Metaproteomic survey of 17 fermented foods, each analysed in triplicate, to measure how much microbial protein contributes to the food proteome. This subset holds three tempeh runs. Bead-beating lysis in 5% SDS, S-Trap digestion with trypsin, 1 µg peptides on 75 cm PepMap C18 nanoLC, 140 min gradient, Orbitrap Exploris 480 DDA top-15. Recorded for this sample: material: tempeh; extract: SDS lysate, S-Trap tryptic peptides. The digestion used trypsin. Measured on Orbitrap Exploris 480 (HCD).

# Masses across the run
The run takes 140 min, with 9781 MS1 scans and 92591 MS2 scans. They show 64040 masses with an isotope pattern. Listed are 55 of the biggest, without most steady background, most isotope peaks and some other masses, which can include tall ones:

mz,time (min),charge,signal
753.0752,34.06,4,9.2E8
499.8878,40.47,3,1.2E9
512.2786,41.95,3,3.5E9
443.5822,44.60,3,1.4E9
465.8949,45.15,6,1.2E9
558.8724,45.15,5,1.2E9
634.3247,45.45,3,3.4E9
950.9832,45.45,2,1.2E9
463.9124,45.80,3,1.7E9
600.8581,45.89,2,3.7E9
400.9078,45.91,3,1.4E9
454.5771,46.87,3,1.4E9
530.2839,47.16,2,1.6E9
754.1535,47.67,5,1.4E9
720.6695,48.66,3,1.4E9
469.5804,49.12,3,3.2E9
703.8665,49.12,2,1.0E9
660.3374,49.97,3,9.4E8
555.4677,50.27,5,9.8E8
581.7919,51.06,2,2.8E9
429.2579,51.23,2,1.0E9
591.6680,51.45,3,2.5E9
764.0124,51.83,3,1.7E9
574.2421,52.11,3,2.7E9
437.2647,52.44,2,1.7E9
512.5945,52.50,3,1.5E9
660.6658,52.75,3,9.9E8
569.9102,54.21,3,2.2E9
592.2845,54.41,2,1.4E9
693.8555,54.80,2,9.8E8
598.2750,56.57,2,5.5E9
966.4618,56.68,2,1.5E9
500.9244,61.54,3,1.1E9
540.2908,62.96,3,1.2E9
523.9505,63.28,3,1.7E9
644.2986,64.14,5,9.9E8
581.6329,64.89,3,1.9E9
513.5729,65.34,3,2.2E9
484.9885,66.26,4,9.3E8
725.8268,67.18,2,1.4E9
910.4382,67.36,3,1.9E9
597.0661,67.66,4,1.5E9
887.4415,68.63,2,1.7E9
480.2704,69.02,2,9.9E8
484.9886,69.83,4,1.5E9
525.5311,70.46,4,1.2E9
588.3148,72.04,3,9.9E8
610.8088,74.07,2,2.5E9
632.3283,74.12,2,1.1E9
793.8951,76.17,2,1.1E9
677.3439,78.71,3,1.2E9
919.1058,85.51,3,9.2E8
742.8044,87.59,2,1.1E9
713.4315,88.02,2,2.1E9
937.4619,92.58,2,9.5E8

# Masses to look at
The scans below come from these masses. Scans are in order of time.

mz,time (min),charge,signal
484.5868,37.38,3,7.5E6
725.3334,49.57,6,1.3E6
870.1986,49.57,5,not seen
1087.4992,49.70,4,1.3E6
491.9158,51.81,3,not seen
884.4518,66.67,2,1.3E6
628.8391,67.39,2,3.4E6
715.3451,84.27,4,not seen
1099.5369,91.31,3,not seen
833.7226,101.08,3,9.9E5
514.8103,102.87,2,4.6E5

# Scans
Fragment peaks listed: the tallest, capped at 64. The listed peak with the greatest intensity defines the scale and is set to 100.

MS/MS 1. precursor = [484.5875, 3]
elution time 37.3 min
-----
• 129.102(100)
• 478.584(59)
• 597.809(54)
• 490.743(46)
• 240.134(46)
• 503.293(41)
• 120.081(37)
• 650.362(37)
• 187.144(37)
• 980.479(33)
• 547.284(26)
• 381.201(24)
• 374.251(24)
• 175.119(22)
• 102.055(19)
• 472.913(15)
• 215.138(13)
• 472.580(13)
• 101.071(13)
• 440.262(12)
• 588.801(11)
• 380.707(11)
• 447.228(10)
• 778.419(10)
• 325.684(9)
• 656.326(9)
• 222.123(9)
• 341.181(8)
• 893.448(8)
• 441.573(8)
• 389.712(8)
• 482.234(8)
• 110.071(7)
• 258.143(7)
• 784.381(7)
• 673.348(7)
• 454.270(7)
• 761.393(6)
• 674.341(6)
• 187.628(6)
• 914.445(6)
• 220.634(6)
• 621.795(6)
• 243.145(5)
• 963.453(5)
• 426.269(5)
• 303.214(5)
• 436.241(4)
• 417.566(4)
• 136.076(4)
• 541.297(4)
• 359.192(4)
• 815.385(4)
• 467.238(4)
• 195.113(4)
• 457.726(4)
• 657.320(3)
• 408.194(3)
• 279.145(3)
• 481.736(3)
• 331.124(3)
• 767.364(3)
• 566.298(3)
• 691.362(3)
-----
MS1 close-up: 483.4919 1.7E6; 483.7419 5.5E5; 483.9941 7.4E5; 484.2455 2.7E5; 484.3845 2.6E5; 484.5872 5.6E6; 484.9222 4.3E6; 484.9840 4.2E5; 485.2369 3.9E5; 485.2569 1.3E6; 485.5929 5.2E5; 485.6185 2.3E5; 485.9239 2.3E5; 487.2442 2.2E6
Ions assigned: 478.58 precursor-H2O^3+, 597.81 y10^2+, 490.74 y8^2+, 240.13 b2-H2O, 503.29 y4, 120.08 Imm-F, 650.36 y5, 187.14 int TL-CO, 980.48 y8, 547.28 y9^2+, 381.20 y6-NH3^2+, 374.25 y3, 175.12 y1, 102.06 a1, 215.14 int TL, 101.07 Imm-Q, 588.80 y10-H2O^2+, 380.71 y6-H2O^2+, 447.23 y7^2+, 778.42 y6, 325.68 y5^2+, 656.33 b6-H2O, 341.18 b3-H2O, 893.45 y7, 441.57 y11^3+, 389.71 y6^2+, 482.23 y8-NH3^2+, 258.14 b2, 784.38 b7-H2O, 454.27 b4-H2O, 761.39 y6-NH3, 674.34 b6, 187.63 y3^2+, 243.15 y4-H2O^2+, 963.45 y8-NH3, 303.21 y2, 541.30 b5-H2O, 359.19 b3, 481.74 y8-H2O^2+, 331.12 int SDQ
Best candidate: EKTLSDQFEAKR (very high)

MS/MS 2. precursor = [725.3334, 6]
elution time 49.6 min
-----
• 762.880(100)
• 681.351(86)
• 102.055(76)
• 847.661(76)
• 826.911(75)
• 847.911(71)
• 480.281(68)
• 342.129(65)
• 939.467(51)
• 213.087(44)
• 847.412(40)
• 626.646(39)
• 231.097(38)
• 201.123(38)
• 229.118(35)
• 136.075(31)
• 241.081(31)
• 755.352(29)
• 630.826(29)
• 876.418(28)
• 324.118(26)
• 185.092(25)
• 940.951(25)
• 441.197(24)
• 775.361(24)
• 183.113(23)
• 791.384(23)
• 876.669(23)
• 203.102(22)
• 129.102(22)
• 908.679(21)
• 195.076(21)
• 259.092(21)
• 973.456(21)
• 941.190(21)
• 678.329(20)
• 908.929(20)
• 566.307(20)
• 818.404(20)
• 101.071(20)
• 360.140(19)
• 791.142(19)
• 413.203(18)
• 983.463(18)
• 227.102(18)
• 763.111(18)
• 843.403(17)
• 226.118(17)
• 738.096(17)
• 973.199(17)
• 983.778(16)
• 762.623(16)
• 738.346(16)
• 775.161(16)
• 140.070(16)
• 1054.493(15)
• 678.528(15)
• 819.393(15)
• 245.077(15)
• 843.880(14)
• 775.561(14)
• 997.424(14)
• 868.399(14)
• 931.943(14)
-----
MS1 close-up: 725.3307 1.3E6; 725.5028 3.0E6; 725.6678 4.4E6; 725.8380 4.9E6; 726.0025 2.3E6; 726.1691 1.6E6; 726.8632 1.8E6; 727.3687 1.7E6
Ions assigned: 762.88 y12^2+, 681.35 y11^2+, 102.06 a1, 826.91 y13^2+, 480.28 y7^2+, 342.13 b3-H2O, 939.47 y15^2+, 213.09 b2-H2O, 626.65 y15^3+, 231.10 b2, 201.12 int VT, 229.12 int EV, 136.08 Imm-Y, 241.08 int EE-H2O, 630.83 y10^2+, 441.20 b4-H2O, 183.11 int VT-H2O, 203.10 a2, 259.09 int EE, 566.31 y9^2+, 818.40 y13-NH3^2+, 101.07 Imm-Q, 360.14 b3, 983.46 y23^3+, 227.10 int PE, 226.12 int QP, 245.08 int ED
Best candidate: ETEVEEEDPELVTC(cam)KHQC(cam)QQPQQYTEGDKRVC(cam)LQR (high)

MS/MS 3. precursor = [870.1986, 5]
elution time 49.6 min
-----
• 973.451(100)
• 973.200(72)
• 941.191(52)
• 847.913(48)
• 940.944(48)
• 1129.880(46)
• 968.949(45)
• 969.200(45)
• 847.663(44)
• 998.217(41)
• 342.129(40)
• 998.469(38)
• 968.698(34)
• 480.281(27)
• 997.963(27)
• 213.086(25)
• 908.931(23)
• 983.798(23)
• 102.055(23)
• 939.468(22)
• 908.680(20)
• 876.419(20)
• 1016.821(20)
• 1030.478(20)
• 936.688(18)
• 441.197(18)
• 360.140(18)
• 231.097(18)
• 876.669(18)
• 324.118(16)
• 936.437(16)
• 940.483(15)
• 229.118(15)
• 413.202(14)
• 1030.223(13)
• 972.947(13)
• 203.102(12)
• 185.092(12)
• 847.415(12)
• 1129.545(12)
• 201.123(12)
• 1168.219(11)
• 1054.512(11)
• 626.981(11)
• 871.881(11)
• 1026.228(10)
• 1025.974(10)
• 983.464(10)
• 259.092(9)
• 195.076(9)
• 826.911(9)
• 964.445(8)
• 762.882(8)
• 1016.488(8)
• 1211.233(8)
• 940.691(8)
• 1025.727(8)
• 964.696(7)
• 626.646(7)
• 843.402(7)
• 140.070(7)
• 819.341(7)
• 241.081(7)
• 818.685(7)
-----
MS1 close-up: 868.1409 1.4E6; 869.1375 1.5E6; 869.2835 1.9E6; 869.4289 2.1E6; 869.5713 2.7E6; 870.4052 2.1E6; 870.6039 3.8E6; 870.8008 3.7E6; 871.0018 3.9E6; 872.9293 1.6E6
Same neutral mass as scan 2, in a different charge state and at about the same time. Shared peaks include scan 2's b2, b3, y7^2+, y12^2+, y13^2+, y15^2+, y15^3+ and y23^3+.
Ions assigned: 1129.88 y27^3+ M+1, 342.13 b3-H2O, 480.28 y7^2+, 213.09 b2-H2O, 983.80 y23^3+ M+1, 102.06 a1, 939.47 y15^2+, 1016.82 y24^3+ M+1, 441.20 b4-H2O, 360.14 b3, 231.10 b2, 203.10 a2, 1129.55 y27^3+, 626.98 y15^3+ M+1, 983.46 y23^3+, 826.91 y13^2+, 762.88 y12^2+, 1016.49 y24^3+, 626.65 y15^3+
Best candidate: ETEVEEEDPELVTC(cam)KHQC(cam)QQPQQYTEGDKRVC(cam)LQR (high)

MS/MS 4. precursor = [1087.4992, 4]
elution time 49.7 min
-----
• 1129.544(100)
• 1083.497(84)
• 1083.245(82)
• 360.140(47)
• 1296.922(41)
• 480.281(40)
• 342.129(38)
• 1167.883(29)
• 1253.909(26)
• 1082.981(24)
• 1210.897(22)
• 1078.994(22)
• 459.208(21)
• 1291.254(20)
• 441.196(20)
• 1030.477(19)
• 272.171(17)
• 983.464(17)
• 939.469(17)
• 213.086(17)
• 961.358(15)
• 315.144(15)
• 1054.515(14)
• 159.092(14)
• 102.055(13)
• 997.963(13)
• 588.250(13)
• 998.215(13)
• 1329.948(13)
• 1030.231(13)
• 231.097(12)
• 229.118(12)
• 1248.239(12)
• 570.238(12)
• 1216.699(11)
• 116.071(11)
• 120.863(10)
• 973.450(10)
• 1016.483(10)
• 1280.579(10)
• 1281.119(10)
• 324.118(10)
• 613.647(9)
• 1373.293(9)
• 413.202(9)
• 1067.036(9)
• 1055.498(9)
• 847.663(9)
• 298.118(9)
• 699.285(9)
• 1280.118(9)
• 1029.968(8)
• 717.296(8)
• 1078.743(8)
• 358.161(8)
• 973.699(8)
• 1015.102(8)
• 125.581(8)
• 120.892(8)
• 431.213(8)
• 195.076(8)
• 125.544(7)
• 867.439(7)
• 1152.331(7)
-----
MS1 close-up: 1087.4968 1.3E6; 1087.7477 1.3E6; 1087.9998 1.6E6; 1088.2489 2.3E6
Same neutral mass as scan 2, at another charge and at about the same time. Recurring here: that scan's b2, b3, y7^2+, y15^2+ and y23^3+.
Ions assigned: 1129.54 y27^3+, 1083.50 precursor-NH3^4+ M+1, 1083.25 precursor-NH3^4+, 360.14 b3, 1296.92 y31^3+, 480.28 y7^2+, 342.13 b3-H2O, 1167.88 y28^3+, 1253.91 y30^3+, 1210.90 y29^3+, 459.21 b4, 441.20 b4-H2O, 983.46 y23^3+, 939.47 y15^2+, 213.09 b2-H2O, 961.36 b8, 102.06 a1, 588.25 b5, 1329.95 y32^3+, 231.10 b2, 229.12 int EV, 570.24 b5-H2O, 1016.48 y24^3+, 699.29 b6-H2O, 1029.97 y33^4+, 717.30 b6, 358.16 int EVE, 431.21 a4
Best candidate: ETEVEEEDPELVTC(cam)KHQC(cam)QQPQQYTEGDKRVC(cam)LQR (high)

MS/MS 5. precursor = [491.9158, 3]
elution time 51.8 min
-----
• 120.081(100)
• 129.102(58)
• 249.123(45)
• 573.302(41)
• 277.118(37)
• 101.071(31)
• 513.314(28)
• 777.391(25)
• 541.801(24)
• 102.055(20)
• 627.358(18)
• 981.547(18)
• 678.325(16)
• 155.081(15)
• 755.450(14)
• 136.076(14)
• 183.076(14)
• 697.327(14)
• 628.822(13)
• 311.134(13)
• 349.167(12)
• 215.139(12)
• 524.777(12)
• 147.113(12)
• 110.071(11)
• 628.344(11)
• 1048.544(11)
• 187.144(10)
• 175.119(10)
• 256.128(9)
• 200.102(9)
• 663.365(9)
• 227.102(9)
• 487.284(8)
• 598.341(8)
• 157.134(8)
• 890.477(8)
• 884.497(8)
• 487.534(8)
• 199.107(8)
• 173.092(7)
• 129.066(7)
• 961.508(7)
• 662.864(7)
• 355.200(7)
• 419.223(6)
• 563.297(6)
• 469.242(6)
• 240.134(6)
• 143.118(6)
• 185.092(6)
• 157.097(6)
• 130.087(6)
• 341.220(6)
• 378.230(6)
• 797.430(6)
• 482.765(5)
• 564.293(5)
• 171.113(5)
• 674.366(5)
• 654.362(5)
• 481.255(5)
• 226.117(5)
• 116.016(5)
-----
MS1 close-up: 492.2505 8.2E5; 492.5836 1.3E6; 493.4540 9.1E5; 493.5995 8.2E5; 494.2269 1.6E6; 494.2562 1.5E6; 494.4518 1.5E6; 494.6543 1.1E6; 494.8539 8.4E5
Ions assigned: 129.10 y1-H2O, 573.30 y10^2+, 101.07 Imm-Q, 777.39 y6, 102.06 a1, 678.33 y5, 183.08 b2-H2O, 628.82 y11-NH3^2+, 311.13 b3-H2O, 524.78 y9^2+, 147.11 y1, 1048.54 y9, 256.13 int PSA, 890.48 y7, 173.09 a2, 961.51 y8, 563.30 y4, 130.09 y1-NH3, 564.29 y10-H2O^2+, 481.26 y8^2+
Best candidate: EAQPSAIVDEMRK (very high)

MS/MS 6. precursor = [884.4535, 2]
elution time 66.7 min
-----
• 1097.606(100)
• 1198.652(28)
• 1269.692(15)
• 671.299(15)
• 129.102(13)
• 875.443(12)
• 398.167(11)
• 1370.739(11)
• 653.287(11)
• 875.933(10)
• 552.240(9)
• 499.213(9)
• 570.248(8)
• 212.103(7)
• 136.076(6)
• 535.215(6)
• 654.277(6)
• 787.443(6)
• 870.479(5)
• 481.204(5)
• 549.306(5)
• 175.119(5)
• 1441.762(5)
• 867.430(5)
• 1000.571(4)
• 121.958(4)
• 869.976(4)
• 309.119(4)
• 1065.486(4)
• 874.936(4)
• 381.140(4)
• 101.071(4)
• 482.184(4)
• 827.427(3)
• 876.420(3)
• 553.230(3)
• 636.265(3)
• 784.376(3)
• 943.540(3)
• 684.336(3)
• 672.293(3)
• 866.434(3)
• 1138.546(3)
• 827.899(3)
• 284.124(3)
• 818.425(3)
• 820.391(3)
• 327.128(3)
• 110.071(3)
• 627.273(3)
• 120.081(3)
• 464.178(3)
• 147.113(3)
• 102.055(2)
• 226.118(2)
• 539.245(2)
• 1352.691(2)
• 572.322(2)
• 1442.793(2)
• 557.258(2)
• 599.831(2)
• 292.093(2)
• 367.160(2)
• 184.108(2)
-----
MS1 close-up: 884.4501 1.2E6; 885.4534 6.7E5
Ions assigned: 1097.61 y13, 1198.65 y14, 1269.69 y15, 671.30 b7, 875.44 precursor-H2O^2+, 398.17 b4, 1370.74 y16, 653.29 b7-H2O, 875.93 precursor-NH3^2+, 552.24 b6-H2O, 499.21 b5, 570.25 b6, 212.10 b2, 654.28 b7-NH3, 787.44 y9, 481.20 b5-H2O, 549.31 y13^2+, 175.12 y1, 1441.76 y17, 309.12 b3-H2O, 381.14 b4-NH3, 482.18 b5-NH3, 827.43 y19^2+, 553.23 b6-NH3, 943.54 y11, 284.12 int PDA, 818.43 y19-H2O^2+, 327.13 b3, 557.26 int PDATAT, 599.83 y14^2+, 184.11 a2
Best candidate: NPDATATPGGVAASVAAAAR (very high)

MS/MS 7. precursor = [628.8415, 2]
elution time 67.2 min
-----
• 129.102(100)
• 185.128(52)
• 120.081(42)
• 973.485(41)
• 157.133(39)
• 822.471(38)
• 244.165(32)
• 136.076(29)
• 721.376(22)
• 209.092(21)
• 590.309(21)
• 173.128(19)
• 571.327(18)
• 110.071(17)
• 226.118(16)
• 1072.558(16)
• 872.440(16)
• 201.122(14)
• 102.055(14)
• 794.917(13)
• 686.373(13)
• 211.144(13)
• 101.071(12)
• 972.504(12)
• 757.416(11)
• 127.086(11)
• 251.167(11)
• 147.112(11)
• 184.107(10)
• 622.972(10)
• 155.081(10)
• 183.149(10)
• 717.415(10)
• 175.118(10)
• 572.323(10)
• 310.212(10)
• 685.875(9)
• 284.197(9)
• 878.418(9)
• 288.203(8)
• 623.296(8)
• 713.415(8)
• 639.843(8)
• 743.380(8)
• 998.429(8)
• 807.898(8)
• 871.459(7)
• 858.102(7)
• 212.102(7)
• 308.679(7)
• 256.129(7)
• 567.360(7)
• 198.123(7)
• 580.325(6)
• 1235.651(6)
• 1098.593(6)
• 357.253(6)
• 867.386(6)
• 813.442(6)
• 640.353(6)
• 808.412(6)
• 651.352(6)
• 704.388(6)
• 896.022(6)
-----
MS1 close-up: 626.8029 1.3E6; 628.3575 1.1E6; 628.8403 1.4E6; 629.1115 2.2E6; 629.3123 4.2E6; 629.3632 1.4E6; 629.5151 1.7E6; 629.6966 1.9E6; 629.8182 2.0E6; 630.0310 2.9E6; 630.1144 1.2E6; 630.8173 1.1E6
Ions assigned: 129.10 y1-H2O, 185.13 b2, 973.49 y9, 157.13 a2, 244.17 y2, 1072.56 y10, 872.44 y8, 686.37 y6, 757.42 y7, 147.11 y1, 310.21 int VIP, 284.20 b3, 357.25 y3
Best candidate: ALVTDADN(deam)VIPK (high)

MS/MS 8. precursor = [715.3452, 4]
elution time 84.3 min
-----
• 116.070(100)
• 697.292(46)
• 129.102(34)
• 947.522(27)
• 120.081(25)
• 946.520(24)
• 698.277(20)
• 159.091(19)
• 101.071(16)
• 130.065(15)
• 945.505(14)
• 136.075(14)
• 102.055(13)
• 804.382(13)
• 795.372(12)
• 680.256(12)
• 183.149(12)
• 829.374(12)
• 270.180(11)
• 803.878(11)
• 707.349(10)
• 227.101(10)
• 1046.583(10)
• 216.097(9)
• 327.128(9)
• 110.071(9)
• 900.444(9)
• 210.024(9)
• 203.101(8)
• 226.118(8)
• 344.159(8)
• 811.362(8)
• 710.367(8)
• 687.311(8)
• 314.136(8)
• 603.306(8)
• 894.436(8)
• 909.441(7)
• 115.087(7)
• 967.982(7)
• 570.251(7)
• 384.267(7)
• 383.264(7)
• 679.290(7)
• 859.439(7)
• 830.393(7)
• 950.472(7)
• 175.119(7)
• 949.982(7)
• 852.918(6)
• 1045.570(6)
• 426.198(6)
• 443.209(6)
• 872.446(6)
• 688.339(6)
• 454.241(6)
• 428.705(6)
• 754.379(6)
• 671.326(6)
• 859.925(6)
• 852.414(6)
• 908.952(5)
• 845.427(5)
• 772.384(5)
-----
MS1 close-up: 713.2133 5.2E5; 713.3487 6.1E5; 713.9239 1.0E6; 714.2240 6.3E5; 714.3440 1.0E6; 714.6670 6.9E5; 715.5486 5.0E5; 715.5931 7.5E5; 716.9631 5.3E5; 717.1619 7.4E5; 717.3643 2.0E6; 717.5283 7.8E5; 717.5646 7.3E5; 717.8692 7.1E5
Ions assigned: 116.07 y1, 159.09 Imm-W, 101.07 a1, 136.08 Imm-Y, 102.06 Imm-E, 804.38 b14^2+ M+1, 795.37 b14-NH3^2+, 829.37 y8, 803.88 b14^2+, 216.10 b2, 327.13 b3-NH3, 900.44 b16-NH3^2+, 203.10 y2, 344.16 b3, 811.36 y8-H2O, 314.14 int PES, 570.25 int PESQQ, 949.98 b17-NH3^2+, 852.92 b15^2+ M+1, 426.20 b4-NH3, 454.24 int WGPL, 754.38 b7-H2O, 852.41 b15^2+, 908.95 b16^2+, 772.38 b7
Best candidate: QSQVSELKYEGNWGPLVNPESQQGSP (high)

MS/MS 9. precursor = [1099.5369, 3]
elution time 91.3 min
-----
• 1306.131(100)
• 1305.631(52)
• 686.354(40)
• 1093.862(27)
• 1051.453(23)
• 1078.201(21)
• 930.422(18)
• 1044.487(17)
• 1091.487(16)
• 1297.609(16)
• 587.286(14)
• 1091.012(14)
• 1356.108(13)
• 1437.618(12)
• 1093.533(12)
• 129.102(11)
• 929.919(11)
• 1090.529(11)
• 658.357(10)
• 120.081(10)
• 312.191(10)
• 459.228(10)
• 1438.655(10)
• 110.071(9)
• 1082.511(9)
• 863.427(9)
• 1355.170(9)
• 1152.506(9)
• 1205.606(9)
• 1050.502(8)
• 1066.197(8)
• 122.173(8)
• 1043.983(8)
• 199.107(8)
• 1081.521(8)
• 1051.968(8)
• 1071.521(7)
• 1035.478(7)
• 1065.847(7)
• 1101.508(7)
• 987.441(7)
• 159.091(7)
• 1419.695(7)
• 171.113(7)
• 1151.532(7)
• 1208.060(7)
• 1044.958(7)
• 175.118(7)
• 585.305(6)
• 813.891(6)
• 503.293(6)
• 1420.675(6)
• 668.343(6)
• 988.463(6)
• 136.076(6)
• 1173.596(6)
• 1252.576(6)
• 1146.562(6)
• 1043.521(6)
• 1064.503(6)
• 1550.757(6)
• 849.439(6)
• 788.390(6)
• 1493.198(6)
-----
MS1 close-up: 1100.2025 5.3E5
Ions assigned: 1306.13 y22^2+ M+1, 1305.63 y22^2+, 686.35 b6, 1093.86 precursor-NH3^3+ M+1, 930.42 y15^2+ M+1, 1044.49 y17^2+ M+1, 587.29 b5, 1437.62 y11, 1093.53 precursor-NH3^3+, 129.10 y1-H2O, 929.92 y15^2+, 658.36 a6, 312.19 b3, 459.23 b4, 110.07 Imm-H, 1355.17 y23^2+, 1043.98 y17^2+, 199.11 b2, 1035.48 y17-NH3^2+, 1101.51 y18^2+, 987.44 y16^2+, 159.09 Imm-W, 171.11 a2, 585.31 int PLM(ox)QV, 668.34 b6-H2O, 136.08 Imm-Y
Best candidate: TPLM(ox)QVPVLVDLN(deam)GNHLWVNC(cam)EQHYSSK at M+1 (moderate) or TPLM(ox)QVPVLVDLNGN(deam)HLWVNC(cam)EQHYSSK at M+1 (very low)

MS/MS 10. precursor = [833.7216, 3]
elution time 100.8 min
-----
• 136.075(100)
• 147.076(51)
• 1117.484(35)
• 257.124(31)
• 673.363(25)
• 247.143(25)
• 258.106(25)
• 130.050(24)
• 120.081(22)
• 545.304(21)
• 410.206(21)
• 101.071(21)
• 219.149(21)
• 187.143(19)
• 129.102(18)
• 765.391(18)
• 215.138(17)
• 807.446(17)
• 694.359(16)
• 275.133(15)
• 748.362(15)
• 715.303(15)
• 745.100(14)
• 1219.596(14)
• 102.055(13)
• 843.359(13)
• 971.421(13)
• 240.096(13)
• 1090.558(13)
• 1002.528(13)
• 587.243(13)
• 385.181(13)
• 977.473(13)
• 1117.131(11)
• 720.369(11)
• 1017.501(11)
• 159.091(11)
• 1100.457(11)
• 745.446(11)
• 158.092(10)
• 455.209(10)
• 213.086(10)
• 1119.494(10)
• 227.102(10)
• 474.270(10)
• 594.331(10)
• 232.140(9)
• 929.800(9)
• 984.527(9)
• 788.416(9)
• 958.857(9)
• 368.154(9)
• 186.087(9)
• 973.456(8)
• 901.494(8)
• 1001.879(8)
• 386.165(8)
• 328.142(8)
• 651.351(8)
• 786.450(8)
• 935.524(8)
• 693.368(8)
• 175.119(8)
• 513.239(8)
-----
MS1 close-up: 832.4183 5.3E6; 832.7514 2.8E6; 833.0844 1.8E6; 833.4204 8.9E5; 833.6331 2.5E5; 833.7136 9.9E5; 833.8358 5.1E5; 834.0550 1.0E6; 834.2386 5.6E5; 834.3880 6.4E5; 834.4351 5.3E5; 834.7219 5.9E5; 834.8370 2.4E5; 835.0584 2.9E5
Ions assigned: 136.08 Imm-Y, 147.08 y1, 1117.48 y9, 257.12 y2-H2O, 247.14 b2, 258.11 y2-NH3, 130.05 y1-NH3, 120.08 Imm-F, 410.21 b3, 101.07 Imm-Q, 219.15 a2, 765.39 b7, 275.13 y2, 748.36 b7-NH3, 715.30 int PETMQQ, 1219.60 b11, 102.06 Imm-E, 1090.56 b10, 385.18 y3-H2O, 977.47 b9, 1100.46 y9-NH3, 455.21 int PDIE, 213.09 int PD, 227.10 int PE, 594.33 b5, 386.17 y3-NH3, 651.35 b6, 513.24 y4-H2O
Best candidate: VFYLAGNPDIEYPETMQQQQQ (very high)

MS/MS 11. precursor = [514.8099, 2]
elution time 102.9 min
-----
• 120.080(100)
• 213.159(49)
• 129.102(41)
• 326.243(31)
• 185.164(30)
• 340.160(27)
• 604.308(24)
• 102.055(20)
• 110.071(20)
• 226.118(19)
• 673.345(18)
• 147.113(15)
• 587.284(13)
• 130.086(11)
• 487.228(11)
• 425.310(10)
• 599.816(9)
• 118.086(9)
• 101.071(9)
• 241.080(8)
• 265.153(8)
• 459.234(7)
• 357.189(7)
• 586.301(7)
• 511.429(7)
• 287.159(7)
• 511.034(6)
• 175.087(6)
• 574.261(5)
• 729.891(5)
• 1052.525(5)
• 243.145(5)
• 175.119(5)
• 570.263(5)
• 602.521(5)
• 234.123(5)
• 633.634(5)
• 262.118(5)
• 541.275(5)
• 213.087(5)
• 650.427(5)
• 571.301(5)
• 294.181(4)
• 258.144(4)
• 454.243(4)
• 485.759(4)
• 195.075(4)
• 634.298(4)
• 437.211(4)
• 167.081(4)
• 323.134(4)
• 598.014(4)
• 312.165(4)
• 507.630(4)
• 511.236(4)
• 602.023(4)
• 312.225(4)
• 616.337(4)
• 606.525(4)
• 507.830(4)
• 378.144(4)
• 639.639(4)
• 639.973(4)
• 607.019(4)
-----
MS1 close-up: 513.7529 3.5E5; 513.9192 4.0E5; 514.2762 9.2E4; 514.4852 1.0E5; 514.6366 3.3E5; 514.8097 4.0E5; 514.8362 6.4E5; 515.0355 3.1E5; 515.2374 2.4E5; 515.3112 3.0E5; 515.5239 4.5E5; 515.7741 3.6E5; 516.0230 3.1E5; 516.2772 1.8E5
Ions assigned: 120.08 Imm-F, 213.16 b2, 326.24 b3, 185.16 a2, 340.16 int PQN, 604.31 y5, 226.12 int PQ, 587.28 y5-NH3, 487.23 int PQNF, 425.31 b4, 118.09 y1, 101.07 Imm-Q, 265.15 y2, 234.12 int NF-CO, 262.12 int NF, 650.43 b6
Best candidate: VLIVPQNFV (very high)

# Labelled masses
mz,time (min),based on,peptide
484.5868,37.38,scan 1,EKTLSDQFEAKR
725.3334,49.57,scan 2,ETEVEEEDPELVTC(cam)KHQC(cam)QQPQQYTEGDKRVC(cam)LQR
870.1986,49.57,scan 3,ETEVEEEDPELVTC(cam)KHQC(cam)QQPQQYTEGDKRVC(cam)LQR
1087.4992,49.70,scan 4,ETEVEEEDPELVTC(cam)KHQC(cam)QQPQQYTEGDKRVC(cam)LQR
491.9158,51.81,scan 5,EAQPSAIVDEMRK
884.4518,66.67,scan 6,NPDATATPGGVAASVAAAAR
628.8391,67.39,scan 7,ALVTDADN(deam)VIPK
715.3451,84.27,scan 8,QSQVSELKYEGNWGPLVNPESQQGSP
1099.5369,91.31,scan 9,TPLM(ox)QVPVLVDLN(deam)GNHLWVNC(cam)EQHYSSK at M+1 (uncertain)
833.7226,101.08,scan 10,VFYLAGNPDIEYPETMQQQQQ
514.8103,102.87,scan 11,VLIVPQNFV